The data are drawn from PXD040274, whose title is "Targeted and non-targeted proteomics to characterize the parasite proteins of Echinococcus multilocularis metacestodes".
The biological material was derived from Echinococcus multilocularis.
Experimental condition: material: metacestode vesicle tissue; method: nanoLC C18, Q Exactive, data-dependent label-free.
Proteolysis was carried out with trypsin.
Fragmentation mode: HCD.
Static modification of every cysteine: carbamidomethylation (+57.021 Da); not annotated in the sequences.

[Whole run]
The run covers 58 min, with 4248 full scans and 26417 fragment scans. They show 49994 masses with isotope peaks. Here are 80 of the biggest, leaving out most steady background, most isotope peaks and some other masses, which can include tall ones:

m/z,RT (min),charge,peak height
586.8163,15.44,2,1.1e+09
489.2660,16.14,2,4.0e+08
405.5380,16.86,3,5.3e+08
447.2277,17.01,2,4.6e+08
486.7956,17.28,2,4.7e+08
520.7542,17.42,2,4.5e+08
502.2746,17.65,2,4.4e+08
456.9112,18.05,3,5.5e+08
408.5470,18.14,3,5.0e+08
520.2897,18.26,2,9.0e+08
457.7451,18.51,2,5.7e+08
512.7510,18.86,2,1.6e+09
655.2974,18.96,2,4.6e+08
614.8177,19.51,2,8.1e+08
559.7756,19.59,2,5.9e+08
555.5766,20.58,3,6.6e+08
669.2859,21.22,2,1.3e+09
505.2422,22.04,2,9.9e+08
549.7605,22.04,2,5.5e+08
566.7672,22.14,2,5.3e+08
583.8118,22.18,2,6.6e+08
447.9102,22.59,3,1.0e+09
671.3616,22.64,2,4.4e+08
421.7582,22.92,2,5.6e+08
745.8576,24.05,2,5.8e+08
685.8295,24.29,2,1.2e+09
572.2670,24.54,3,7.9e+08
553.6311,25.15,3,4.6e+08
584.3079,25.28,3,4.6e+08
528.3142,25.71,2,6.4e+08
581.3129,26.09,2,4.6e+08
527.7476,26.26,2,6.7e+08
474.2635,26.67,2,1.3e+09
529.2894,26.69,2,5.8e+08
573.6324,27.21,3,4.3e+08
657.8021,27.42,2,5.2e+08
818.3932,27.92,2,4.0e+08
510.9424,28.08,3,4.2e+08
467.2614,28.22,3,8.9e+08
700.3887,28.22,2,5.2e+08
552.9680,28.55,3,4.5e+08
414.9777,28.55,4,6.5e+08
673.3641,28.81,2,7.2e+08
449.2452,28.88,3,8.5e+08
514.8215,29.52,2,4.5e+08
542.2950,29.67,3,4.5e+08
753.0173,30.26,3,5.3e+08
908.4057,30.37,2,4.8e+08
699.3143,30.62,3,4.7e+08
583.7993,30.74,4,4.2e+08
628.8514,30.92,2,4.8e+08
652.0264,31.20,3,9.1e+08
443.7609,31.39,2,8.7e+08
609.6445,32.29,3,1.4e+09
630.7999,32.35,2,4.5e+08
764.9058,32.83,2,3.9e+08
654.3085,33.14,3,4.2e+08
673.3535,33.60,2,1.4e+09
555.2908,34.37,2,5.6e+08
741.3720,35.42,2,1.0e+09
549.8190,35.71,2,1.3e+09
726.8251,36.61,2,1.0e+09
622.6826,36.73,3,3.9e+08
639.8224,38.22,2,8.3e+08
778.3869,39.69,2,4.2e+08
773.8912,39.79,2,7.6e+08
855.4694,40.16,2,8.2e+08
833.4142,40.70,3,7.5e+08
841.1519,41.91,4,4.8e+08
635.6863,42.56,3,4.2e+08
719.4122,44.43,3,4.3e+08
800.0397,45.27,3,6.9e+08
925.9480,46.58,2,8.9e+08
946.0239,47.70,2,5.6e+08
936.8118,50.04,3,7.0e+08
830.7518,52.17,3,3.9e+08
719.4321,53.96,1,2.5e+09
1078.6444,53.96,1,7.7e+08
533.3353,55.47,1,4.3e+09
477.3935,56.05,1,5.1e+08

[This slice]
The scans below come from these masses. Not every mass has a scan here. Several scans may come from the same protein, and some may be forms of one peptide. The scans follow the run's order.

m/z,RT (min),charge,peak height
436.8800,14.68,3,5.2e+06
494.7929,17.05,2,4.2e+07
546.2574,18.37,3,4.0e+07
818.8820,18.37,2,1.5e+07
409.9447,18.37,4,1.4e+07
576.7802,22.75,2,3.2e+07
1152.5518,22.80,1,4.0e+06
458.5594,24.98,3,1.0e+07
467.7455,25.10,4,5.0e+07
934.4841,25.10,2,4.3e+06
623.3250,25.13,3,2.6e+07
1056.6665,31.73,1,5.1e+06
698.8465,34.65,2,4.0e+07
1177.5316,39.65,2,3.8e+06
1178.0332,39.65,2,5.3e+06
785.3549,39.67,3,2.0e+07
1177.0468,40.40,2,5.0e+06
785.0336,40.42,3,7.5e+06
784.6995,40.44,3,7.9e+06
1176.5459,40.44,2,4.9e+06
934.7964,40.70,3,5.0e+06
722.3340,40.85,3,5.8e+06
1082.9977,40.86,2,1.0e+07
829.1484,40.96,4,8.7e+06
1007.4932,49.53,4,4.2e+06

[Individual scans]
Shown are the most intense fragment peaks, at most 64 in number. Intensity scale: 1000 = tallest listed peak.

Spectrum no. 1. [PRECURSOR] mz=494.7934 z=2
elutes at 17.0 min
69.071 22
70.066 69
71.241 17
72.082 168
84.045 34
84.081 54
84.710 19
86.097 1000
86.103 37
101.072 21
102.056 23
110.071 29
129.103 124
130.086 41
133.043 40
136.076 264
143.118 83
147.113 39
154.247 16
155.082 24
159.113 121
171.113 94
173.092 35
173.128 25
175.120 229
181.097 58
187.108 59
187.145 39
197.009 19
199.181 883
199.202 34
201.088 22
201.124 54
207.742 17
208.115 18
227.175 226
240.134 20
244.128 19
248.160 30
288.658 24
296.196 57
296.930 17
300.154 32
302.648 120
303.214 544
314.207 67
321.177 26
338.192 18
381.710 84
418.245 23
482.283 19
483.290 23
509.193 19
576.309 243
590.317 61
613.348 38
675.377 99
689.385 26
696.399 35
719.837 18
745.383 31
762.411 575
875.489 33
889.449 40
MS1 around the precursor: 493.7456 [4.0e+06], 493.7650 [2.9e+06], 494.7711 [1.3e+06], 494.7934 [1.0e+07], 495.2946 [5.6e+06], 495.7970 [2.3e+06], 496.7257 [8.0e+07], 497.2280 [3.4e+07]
What each peak is:
- 72.082: immonium V
- 84.081: immonium K-NH3
- 86.097: immonium L/I
- 159.113: int SV-CO
- 173.128: int IS-CO
- 175.120: y1
- 187.108: int SV
- 199.181: a2
- 201.124: int IS
- 227.175: b2
- 244.128: int DK
- 288.658: y5++
- 296.196: b3-H2O
- 303.214: y2
- 314.207: b3
- 338.192: y6++
- 381.710: y7++
- 418.245: y3
- 576.309: y5
- 675.377: y6
- 745.383: y7-NH3
- 762.411: y7
- 875.489: y8
Candidates:
1. LISVSADKR 0.99

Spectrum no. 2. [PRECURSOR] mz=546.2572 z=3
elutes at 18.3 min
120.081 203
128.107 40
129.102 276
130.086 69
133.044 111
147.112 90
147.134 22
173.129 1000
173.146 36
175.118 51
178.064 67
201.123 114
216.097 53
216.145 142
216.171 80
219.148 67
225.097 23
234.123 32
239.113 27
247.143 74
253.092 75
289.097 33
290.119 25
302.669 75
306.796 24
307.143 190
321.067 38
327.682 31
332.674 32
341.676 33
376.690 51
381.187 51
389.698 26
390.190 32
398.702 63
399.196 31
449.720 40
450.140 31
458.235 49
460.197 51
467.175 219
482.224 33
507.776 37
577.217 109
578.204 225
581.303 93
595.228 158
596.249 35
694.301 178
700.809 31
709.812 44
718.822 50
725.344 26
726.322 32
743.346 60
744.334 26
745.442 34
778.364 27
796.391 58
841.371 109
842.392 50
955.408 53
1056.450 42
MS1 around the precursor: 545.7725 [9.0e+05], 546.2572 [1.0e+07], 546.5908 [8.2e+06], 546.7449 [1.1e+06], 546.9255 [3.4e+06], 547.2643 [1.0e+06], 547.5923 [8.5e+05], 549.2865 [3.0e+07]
What each peak is:
- 120.081: immonium F
- 129.102: y1-H2O
- 130.086: y1-NH3
- 133.044: immonium C(cam)
- 147.112: y1
- 173.129: a2
- 201.123: b2
- 216.097: int TN
- 219.148: int FV-CO
- 225.097: int DH-CO
- 239.113: int HT
- 247.143: int FV
- 253.092: int DH
- 289.097: int QC
- 290.119: y2-NH3
- 307.143: y2
- 321.067: int CC
- 332.674: b6-H2O++
- 341.676: b6++
- 381.187: int KDH
- 389.698: b7-H2O++
- 390.190: b7-NH3++
- 398.702: b7++
- 450.140: y3-NH3
- 467.175: y3
- 577.217: y4-H2O
- 578.204: y4-NH3
- 581.303: b5
- 595.228: y4
- 694.301: y5
- 709.812: y11-H2O++
- 718.822: y11++
- 796.391: b7
- 841.371: y6
- 955.408: y7
- 1056.450: y8
Candidates:
1. SLKDHTNFVQCCK 0.99

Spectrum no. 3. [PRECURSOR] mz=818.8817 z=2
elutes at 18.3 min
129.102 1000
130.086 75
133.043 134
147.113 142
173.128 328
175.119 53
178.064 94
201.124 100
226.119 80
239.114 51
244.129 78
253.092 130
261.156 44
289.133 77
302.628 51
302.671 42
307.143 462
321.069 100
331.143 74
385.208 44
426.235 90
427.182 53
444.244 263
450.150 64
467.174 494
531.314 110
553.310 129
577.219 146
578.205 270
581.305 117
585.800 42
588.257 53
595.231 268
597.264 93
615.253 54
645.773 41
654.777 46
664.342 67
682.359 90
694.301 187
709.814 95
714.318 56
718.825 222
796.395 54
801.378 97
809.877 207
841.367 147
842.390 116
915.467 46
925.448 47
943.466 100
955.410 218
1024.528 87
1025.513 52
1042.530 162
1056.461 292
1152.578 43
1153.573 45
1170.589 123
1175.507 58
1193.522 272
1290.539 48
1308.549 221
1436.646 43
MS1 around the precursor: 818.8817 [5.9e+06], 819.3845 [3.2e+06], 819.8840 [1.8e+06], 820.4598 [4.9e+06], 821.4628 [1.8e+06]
Same neutral mass as scan 2, at another charge and at about the same time. The peaks in common include that scan's y2, y3, y4, y5, y6, y7, y8 and y11++.
What each peak is:
- 129.102: y1-H2O
- 130.086: y1-NH3
- 133.043: immonium C(cam)
- 147.113: y1
- 173.128: a2
- 201.124: b2
- 239.114: int HT
- 244.129: int KD
- 253.092: int DH
- 289.133: y2-H2O
- 307.143: y2
- 321.069: int CC
- 426.235: b4-H2O
- 444.244: b4
- 450.150: y3-NH3
- 467.174: y3
- 553.310: a5
- 577.219: y4-H2O
- 578.205: y4-NH3
- 581.305: b5
- 585.800: b10++
- 588.257: y9-H2O++
- 595.231: y4
- 597.264: y9++
- 645.773: y10-H2O++
- 654.777: y10++
- 664.342: b6-H2O
- 682.359: b6
- 694.301: y5
- 709.814: y11-H2O++
- 718.825: y11++
- 796.395: b7
- 809.877: prec-H2O++
- 841.367: y6
- 915.467: a8
- 925.448: b8-H2O
- 943.466: b8
- 955.410: y7
- 1024.528: b9-H2O
- 1025.513: b9-NH3
- 1042.530: b9
- 1056.461: y8
- 1152.578: b10-H2O
- 1153.573: b10-NH3
- 1170.589: b10
- 1175.507: y9-H2O
- 1193.522: y9
- 1290.539: y10-H2O
- 1308.549: y10
- 1436.646: y11
Candidates:
1. SLKDHTNFVQCCK 0.99

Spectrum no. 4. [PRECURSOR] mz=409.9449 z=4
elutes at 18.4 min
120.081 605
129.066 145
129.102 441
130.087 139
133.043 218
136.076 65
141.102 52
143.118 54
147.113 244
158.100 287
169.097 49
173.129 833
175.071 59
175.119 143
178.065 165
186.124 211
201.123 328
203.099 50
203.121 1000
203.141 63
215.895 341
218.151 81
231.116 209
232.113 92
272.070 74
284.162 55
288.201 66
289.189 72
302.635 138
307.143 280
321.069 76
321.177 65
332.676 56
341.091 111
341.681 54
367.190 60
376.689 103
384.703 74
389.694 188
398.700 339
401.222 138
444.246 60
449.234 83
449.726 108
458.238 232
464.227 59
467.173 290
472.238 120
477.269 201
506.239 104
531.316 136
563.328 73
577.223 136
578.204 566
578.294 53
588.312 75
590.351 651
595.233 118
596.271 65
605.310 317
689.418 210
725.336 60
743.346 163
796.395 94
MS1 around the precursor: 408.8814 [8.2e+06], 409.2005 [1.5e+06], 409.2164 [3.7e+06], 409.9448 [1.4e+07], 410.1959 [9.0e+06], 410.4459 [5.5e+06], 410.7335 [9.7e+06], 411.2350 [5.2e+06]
Same neutral mass as scan 2, in a different charge state and at about the same time. Shared peaks include scan 2's b2, b6++, b7, b7++, y1, y2, y3 and y4.
What each peak is:
- 120.081: immonium F
- 129.102: y1-H2O
- 130.087: y1-NH3
- 133.043: immonium C(cam)
- 147.113: y1
- 173.129: a2
- 201.123: b2
- 307.143: y2
- 332.676: b6-H2O++
- 341.681: b6++
- 389.694: b7-H2O++
- 398.700: b7++
- 444.246: b4
- 467.173: y3
- 472.238: b8++
- 577.223: y4-H2O
- 578.204: y4-NH3
- 595.233: y4
- 796.395: b7
Candidates:
1. SLKDHTNFVQCCK 0.99
Likely co-fragmented peptide: MVLSTAAK (2+), giving y2 218.151, b2 231.116, y3 289.189, y5 477.269, y6 590.351, y7 689.418

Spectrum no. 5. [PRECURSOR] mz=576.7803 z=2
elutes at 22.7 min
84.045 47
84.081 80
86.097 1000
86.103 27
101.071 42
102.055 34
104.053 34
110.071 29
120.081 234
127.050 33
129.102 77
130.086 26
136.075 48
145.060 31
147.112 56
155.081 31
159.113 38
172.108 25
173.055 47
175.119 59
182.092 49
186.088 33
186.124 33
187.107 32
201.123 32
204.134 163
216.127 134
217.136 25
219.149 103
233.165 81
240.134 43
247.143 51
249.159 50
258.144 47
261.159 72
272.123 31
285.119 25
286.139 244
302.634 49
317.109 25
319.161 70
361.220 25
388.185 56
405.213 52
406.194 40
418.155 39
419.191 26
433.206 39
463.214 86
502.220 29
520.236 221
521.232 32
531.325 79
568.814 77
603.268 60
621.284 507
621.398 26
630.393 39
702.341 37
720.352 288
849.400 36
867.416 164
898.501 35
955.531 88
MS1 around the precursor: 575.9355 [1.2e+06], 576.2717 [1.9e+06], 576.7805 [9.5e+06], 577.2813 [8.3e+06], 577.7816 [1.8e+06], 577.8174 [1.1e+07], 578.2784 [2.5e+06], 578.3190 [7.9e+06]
What each peak is:
- 84.081: immonium K-NH3
- 86.097: immonium L/I
- 120.081: immonium F
- 129.102: y1-H2O
- 130.086: y1-NH3
- 145.060: a2
- 147.112: y1
- 173.055: b2
- 186.124: y2-H2O
- 187.107: y2-NH3
- 201.123: int VT
- 204.134: y2
- 219.149: int FV-CO
- 233.165: int IF-CO
- 247.143: int FV
- 258.144: a3
- 261.159: int IF
- 286.139: b3
- 302.634: y7-NH3++
- 317.109: int GGSD
- 319.161: y3
- 388.185: y4-H2O
- 405.213: a4
- 406.194: y4
- 433.206: b4
- 463.214: y5
- 502.220: y6-H2O
- 520.236: y6
- 603.268: y7-H2O
- 621.284: y7
- 702.341: y8-H2O
- 720.352: y8
- 867.416: y9
Candidates:
1. GDIFVTGGSDGK 0.99

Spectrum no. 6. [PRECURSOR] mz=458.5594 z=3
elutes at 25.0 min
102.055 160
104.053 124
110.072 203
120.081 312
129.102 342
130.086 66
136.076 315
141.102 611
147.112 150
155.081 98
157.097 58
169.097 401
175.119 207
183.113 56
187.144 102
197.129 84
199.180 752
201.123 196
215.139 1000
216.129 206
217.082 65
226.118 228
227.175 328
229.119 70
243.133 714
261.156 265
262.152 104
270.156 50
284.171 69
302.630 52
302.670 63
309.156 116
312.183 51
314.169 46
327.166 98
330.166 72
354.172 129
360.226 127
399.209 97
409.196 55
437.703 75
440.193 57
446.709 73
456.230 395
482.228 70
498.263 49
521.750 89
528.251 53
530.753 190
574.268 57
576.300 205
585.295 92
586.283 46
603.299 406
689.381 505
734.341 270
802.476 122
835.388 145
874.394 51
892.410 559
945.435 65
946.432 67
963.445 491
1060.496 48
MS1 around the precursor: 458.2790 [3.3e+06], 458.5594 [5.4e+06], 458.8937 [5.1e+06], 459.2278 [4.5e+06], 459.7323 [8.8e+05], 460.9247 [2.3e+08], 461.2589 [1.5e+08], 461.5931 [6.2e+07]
What each peak is:
- 102.055: immonium E
- 104.053: immonium M
- 110.072: immonium H
- 120.081: immonium F
- 141.102: int AP-CO
- 169.097: int AP
- 175.119: y1
- 215.139: a2
- 226.118: int PAG
- 243.133: b2
- 262.152: y2
- 314.169: b3
- 327.166: int PAGT
- 354.172: y10+++
- 399.209: y3
- 409.196: y7-H2O++
- 437.703: y8-H2O++
- 446.709: y8++
- 456.230: y4
- 482.228: y9++
- 521.750: y10-H2O++
- 530.753: y10++
- 585.295: y5-H2O
- 603.299: y5
- 734.341: y6
- 835.388: y7
- 874.394: y8-H2O
- 892.410: y8
- 945.435: y9-H2O
- 946.432: y9-H2O isotope
- 963.445: y9
- 1060.496: y10
Candidates:
1. LEAPAGTMFGHSR 0.99

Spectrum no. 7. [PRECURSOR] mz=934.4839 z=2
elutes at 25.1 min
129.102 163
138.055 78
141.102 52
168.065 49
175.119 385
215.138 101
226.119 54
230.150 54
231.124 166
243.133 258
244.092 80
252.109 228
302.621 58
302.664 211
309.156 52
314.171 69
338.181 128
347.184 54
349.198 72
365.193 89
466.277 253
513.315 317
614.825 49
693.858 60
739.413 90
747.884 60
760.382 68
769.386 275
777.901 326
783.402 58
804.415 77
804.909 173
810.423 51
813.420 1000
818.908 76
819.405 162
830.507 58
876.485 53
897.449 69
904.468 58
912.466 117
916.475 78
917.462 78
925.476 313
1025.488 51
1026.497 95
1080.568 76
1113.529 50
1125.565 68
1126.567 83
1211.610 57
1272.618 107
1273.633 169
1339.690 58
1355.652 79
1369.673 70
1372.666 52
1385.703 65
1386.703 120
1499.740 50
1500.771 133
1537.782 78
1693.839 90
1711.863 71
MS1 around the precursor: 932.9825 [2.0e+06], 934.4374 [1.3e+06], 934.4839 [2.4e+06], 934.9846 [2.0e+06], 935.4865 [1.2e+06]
Compared with scan 6, the neutral mass is about 494.30 Da heavier. Shared peaks include that scan's b2, b3 and y1. Moved by the same mass, divided by the ion's charge: that scan's y8 to 1386.703 (y12 here), y8++ to 693.858 (y12++ here), y10++ to 777.901 (y14++ here).
What each peak is:
- 175.119: y1
- 215.138: a2
- 226.119: int PAG
- 243.133: b2
- 314.171: b3
- 513.315: y4
- 614.825: y10++
- 693.858: y12++
- 739.413: y6-NH3
- 769.386: y14-NH3++
- 777.901: y14++
- 783.402: b15++
- 804.415: y15-H2O++
- 804.909: y15-NH3++
- 813.420: y15++
- 876.485: y7-NH3
- 925.476: prec-H2O++
- 1080.568: y9-NH3
- 1211.610: y10-NH3
- 1355.652: b13
- 1369.673: y12-NH3
- 1386.703: y12
- 1537.782: y14-NH3
- 1693.839: b16
Candidates:
1. LEAPAGTMFGHSRPIQR 0.90

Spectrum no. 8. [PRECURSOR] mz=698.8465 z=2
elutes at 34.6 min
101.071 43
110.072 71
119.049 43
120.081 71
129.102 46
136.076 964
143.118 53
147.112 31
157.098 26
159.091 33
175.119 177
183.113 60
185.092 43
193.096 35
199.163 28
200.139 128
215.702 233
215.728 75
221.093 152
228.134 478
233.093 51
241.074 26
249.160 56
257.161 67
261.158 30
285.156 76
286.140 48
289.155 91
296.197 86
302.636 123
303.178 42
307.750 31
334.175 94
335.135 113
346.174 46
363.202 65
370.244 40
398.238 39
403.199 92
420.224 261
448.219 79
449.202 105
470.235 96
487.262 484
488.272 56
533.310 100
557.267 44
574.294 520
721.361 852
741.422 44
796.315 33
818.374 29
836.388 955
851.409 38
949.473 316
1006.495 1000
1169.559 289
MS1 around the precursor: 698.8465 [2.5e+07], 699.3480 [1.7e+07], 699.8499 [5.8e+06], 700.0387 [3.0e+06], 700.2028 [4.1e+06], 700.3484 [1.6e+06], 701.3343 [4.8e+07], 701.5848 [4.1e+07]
What each peak is:
- 120.081: immonium F
- 136.076: immonium Y
- 157.098: int SP-CO
- 175.119: y1
- 185.092: int SP
- 193.096: int YG-CO
- 200.139: a3
- 221.093: int YG
- 228.134: b3
- 286.140: int GLD
- 303.178: y3
- 334.175: int GIY
- 420.224: a5
- 448.219: b5
- 449.202: int YGLD
- 470.235: y5-NH3
- 487.262: y5
- 557.267: y6-NH3
- 574.294: y6
- 721.361: y7
- 818.374: y8-H2O
- 836.388: y8
- 949.473: y9
- 1006.495: y10
- 1169.559: y11
Candidates:
1. GGIYGLDFSPSGAR 0.99

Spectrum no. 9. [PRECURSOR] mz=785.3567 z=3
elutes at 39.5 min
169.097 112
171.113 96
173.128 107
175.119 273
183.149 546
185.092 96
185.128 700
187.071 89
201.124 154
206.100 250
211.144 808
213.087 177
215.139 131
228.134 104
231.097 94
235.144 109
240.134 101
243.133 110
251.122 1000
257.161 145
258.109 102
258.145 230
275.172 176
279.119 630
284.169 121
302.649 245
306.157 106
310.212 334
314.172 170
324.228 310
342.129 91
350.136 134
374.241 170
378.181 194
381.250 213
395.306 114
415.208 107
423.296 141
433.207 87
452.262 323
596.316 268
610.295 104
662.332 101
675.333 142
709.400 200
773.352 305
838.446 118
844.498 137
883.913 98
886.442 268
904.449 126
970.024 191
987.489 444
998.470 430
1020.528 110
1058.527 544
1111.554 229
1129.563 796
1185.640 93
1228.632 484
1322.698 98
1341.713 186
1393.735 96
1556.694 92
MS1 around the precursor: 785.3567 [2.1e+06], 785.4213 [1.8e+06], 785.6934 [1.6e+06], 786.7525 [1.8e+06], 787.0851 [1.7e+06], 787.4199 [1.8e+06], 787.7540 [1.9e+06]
What each peak is:
- 240.134: int LGS-H2O
- 251.122: a2
- 258.109: int DAA
- 258.145: int LGS
- 279.119: b2
- 284.169: y2
- 306.157: int PAH
- 350.136: int YDA
- 378.181: b3
- 452.262: y4
- 596.316: y6
- 709.400: y7
- 838.446: y8
- 998.470: y9
- 1111.554: y10
- 1556.694: y14
Candidates:
1. MFVYDAASGDWICELGSPAHK 0.99

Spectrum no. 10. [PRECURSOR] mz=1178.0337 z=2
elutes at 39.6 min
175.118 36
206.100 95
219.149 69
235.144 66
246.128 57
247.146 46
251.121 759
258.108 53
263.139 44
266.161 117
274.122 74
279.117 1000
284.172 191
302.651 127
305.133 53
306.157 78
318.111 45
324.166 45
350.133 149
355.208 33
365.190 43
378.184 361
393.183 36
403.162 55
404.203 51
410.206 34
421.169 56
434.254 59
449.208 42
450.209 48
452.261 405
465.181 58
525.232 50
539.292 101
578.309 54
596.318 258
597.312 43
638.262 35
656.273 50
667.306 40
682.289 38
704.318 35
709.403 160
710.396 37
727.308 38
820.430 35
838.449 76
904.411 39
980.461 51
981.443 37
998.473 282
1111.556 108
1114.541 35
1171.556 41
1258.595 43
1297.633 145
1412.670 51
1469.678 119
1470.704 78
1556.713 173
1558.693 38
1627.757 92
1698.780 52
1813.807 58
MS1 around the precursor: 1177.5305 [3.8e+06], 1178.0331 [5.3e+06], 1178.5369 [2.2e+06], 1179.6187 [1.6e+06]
What each peak is:
- 219.149: int FV-CO
- 235.144: int VY-CO
- 246.128: int IC-CO
- 247.146: int FV
- 251.121: a2
- 258.108: int DAA
- 263.139: int VY
- 266.161: y2-H2O
- 274.122: int IC
- 279.117: b2
- 284.172: y2
- 306.157: int PAH
- 350.133: int YDA
- 355.208: y3
- 378.184: b3
- 403.162: int ICE
- 410.206: int FVY
- 421.169: int YDAA
- 434.254: y4-H2O
- 452.261: y4
- 525.232: int FVYD
- 539.292: y5
- 578.309: y6-H2O
- 596.318: y6
- 638.262: b5-H2O
- 656.273: b5
- 709.403: y7
- 727.308: b6
- 820.430: y8-H2O
- 838.449: y8
- 980.461: y9-H2O
- 981.443: y9-NH3
- 998.473: y9
- 1111.556: y10
- 1297.633: y11
- 1412.670: y12
- 1469.678: y13
- 1556.713: y14
- 1627.757: y15
- 1698.780: y16
- 1813.807: y17
Candidates:
1. MFVYDAASGDWICELGSPAHK selected as M+1 0.99

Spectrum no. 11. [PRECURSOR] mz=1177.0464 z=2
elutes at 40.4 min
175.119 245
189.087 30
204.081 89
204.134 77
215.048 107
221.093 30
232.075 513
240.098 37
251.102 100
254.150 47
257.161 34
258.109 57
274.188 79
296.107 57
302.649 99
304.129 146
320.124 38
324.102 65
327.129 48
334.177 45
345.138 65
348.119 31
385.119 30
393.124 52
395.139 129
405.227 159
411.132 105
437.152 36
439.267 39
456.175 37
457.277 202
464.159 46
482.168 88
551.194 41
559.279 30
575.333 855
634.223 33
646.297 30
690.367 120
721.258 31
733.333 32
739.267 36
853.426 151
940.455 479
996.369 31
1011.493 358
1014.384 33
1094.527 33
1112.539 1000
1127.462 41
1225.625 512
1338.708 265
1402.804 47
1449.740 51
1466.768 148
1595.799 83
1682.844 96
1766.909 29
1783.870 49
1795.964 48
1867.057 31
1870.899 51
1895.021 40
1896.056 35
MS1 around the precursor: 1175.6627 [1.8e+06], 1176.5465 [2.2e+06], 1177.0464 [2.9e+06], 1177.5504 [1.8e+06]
What each peak is:
- 175.119: y1
- 189.087: int ST
- 204.081: a2
- 232.075: b2
- 240.098: int EQ-H2O
- 251.102: int YS
- 257.161: y2-NH3
- 258.109: int EQ
- 274.188: y2
- 296.107: int CY-CO
- 324.102: int CY
- 327.129: int SEQ-H2O
- 345.138: int SEQ
- 393.124: int CYS-H2O
- 395.139: b3
- 405.227: y3
- 411.132: int CYS
- 464.159: b4-H2O
- 482.168: b4
- 551.194: b5-H2O
- 575.333: y5
- 690.367: y6
- 739.267: b7-H2O
- 853.426: y7
- 940.455: y8
- 996.369: b9-H2O
- 1011.493: y9
- 1014.384: b9
- 1094.527: y10-H2O
- 1112.539: y10
- 1127.462: b10
- 1225.625: y11
- 1338.708: y12
- 1449.740: y13-NH3
- 1466.768: y13
- 1595.799: y14
- 1682.844: y15
Candidates:
1. ACYSSTSEQLITASYDGLMVR selected as M+1 0.99

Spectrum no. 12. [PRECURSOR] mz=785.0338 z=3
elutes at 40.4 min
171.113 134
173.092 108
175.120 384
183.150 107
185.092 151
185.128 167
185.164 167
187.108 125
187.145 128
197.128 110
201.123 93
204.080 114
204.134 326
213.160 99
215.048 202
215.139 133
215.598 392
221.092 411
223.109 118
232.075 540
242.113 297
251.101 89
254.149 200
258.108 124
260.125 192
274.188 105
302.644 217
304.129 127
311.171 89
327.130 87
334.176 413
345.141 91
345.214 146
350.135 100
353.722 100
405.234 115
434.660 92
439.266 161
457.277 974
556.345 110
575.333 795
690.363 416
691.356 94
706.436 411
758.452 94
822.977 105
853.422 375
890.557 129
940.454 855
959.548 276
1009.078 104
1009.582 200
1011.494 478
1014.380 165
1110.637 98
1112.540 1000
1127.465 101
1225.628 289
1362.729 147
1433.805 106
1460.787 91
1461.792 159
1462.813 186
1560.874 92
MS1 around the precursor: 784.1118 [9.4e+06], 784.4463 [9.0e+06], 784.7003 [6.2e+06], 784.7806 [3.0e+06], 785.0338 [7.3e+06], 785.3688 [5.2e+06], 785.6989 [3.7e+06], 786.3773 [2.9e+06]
What each peak is:
- 175.120: y1
- 204.080: a2
- 232.075: b2
- 242.113: int TAS-H2O
- 260.125: int TAS
- 274.188: y2
- 327.130: int SEQ-H2O
- 345.141: int SEQ
- 405.234: y3
- 575.333: y5
- 690.363: y6
- 853.422: y7
- 940.454: y8
- 1011.494: y9
- 1014.380: b9
- 1112.540: y10
- 1127.465: b10
- 1225.628: y11
Candidates:
1. ACYSSTSEQLITASYDGLMVR selected as M+1 0.99

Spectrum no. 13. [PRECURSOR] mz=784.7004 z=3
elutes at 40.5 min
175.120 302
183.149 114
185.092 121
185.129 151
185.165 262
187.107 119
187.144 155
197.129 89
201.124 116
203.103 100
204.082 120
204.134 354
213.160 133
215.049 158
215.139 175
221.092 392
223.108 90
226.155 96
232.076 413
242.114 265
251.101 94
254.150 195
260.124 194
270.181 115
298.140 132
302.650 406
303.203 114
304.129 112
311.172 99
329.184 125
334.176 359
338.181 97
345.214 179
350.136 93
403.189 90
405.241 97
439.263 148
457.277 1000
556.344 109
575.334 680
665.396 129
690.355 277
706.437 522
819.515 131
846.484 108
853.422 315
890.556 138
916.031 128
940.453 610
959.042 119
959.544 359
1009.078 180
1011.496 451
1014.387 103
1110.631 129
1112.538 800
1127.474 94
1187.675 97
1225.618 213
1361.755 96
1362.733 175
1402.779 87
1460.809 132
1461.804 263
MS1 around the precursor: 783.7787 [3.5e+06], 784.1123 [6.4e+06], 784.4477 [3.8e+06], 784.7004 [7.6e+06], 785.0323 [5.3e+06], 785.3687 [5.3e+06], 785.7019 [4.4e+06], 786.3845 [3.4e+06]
What each peak is:
- 175.120: y1
- 204.082: a2
- 232.076: b2
- 242.114: int TAS-H2O
- 260.124: int TAS
- 575.334: y5
- 690.355: y6
- 853.422: y7
- 940.453: y8
- 1011.496: y9
- 1014.387: b9
- 1112.538: y10
- 1127.474: b10
- 1225.618: y11
Candidates:
1. ACYSSTSEQLITASYDGLMVR 0.99

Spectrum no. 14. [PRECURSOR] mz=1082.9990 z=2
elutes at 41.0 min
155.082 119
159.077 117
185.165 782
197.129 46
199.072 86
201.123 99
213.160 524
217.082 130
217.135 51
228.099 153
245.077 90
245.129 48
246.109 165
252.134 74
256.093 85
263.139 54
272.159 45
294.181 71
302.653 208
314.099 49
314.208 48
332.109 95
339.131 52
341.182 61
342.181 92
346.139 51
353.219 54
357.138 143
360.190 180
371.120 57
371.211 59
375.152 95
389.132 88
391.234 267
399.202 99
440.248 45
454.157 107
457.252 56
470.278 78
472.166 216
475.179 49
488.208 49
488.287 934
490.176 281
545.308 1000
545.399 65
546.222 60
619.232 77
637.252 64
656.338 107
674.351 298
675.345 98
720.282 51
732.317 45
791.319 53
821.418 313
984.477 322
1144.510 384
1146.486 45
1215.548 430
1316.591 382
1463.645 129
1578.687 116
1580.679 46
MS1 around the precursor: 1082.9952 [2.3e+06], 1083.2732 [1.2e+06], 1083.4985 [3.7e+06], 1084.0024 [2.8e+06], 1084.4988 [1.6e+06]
What each peak is:
- 155.082: int GP
- 159.077: int TG
- 185.165: a2
- 199.072: int SE-H2O
- 201.123: int VT
- 213.160: b2
- 217.082: int SE
- 217.135: int PF-CO
- 228.099: int TGS-H2O
- 245.077: int ED
- 245.129: int PF
- 246.109: int TGS
- 252.134: int GPP
- 294.181: y2
- 314.099: int SED-H2O
- 314.208: b3
- 332.109: int SED
- 342.181: int PPF
- 353.219: b4-H2O
- 375.152: int TGSE
- 389.132: int GSED
- 391.234: y3
- 399.202: int GPPF
- 440.248: b5-H2O
- 470.278: y4-H2O
- 488.287: y4
- 545.308: y5
- 656.338: y6-H2O
- 674.351: y6
- 821.418: y7
- 984.477: y8
- 1144.510: y9
- 1215.548: y10
- 1316.591: y11
- 1578.687: y13
Candidates:
1. LVTGSEDFTACYFEGPPFK 0.99

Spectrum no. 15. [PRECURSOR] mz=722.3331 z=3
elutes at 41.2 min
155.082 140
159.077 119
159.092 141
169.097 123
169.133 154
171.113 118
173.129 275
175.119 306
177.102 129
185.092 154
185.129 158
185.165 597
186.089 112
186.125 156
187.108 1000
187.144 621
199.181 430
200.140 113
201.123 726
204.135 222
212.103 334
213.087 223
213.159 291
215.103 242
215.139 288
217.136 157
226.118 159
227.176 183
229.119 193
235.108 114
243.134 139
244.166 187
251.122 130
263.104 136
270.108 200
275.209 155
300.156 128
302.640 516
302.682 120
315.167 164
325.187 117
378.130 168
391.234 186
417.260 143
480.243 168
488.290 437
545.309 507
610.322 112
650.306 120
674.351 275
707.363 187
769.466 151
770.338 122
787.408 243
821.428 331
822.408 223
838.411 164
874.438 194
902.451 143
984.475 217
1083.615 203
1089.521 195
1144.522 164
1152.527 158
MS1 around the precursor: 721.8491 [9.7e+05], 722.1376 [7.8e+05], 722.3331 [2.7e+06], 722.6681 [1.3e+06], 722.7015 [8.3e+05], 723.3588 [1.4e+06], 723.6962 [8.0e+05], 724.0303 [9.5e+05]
Same neutral mass as scan 14, in a different charge state and at about the same time. Shared peaks include that scan's b2, y3, y4, y5, y6, y7, y8 and y9.
What each peak is:
- 185.165: a2
- 213.159: b2
- 391.234: y3
- 488.290: y4
- 545.309: y5
- 674.351: y6
- 821.428: y7
- 984.475: y8
- 1144.522: y9
Candidates:
1. LVTGSEDFTACYFEGPPFK 0.90

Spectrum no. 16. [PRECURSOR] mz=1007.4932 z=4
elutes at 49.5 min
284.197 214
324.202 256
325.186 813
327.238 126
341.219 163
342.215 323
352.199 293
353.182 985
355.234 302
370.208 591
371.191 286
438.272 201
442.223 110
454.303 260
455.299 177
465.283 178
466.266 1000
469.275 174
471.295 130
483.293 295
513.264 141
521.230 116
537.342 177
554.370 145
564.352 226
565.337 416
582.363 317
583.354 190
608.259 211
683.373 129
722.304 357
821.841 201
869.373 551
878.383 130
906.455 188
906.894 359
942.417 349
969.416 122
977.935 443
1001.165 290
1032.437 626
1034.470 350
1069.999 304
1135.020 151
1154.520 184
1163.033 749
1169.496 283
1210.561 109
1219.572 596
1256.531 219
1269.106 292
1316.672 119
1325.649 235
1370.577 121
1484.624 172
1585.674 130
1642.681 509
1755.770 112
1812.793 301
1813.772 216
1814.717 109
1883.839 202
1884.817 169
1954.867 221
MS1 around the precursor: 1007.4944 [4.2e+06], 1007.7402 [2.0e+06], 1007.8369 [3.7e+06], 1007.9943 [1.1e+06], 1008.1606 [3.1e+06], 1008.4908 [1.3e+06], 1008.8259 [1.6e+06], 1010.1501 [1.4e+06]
What each peak is:
- 906.455: y8
- 1069.999: y18-NH3++
- 1316.672: b11
Candidates:
1. LWSAEKPYDLLYEYVFEDKLDNM(+15.99)QLGCVWTVGK selected as M+1 0.30
2. another sequence or form 0.70

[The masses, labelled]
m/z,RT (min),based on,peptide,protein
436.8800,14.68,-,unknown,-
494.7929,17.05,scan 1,LISVSADKR,Actin interacting protein 1 (A0A068YBR6)
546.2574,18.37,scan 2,SLKDHTNFVQCCK,Actin interacting protein 1 (A0A068YBR6)
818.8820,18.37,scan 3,SLKDHTNFVQCCK,Actin interacting protein 1 (A0A068YBR6)
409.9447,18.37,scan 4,SLKDHTNFVQCCK,Actin interacting protein 1 (A0A068YBR6)
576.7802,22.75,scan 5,GDIFVTGGSDGK,Actin interacting protein 1 (A0A068YBR6)
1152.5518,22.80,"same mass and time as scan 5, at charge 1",GDIFVTGGSDGK,Actin interacting protein 1 (A0A068YBR6)
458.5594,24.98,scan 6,LEAPAGTMFGHSR,Actin interacting protein 1 (A0A068YBR6)
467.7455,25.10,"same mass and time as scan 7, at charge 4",LEAPAGTMFGHSRPIQR,Actin interacting protein 1 (A0A068YBR6)
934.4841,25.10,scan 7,LEAPAGTMFGHSRPIQR,Actin interacting protein 1 (A0A068YBR6)
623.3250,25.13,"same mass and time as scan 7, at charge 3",LEAPAGTMFGHSRPIQR,Actin interacting protein 1 (A0A068YBR6)
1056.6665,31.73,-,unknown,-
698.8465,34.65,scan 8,GGIYGLDFSPSGAR,Actin interacting protein 1 (A0A068YBR6)
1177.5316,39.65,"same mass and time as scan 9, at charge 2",MFVYDAASGDWICELGSPAHK,Actin interacting protein 1 (A0A068YBR6)
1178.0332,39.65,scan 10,MFVYDAASGDWICELGSPAHK selected as M+1,Actin interacting protein 1 (A0A068YBR6)
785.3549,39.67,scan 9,MFVYDAASGDWICELGSPAHK,Actin interacting protein 1 (A0A068YBR6)
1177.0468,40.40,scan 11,ACYSSTSEQLITASYDGLMVR selected as M+1,Actin interacting protein 1 (A0A068YBR6)
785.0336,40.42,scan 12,ACYSSTSEQLITASYDGLMVR selected as M+1,Actin interacting protein 1 (A0A068YBR6)
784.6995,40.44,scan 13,ACYSSTSEQLITASYDGLMVR,Actin interacting protein 1 (A0A068YBR6)
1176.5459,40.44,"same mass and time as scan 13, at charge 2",ACYSSTSEQLITASYDGLMVR,Actin interacting protein 1 (A0A068YBR6)
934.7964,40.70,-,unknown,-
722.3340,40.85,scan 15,LVTGSEDFTACYFEGPPFK,Actin interacting protein 1 (A0A068YBR6)
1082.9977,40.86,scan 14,LVTGSEDFTACYFEGPPFK,Actin interacting protein 1 (A0A068YBR6)
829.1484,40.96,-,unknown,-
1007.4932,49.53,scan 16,LWSAEKPYDLLYEYVFEDKLDNM(+15.99)QLGCVWTVGK selected as M+1 (only a guess),"Actin interacting protein 1 (A0A068YBR6), if the peptide is right"

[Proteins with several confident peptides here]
- Scans 1, 2, 3, 4, 5, 6, 7, 8, 9, 10, 11, 12, 13, 14 and 15: 9 peptides of Actin interacting protein 1 (EmuJ_000994400, A0A068YBR6). These scans cover residues 161-179, 183-195, 200-255 and 312-349 of its 617 residues. Scan 16 may belong here too.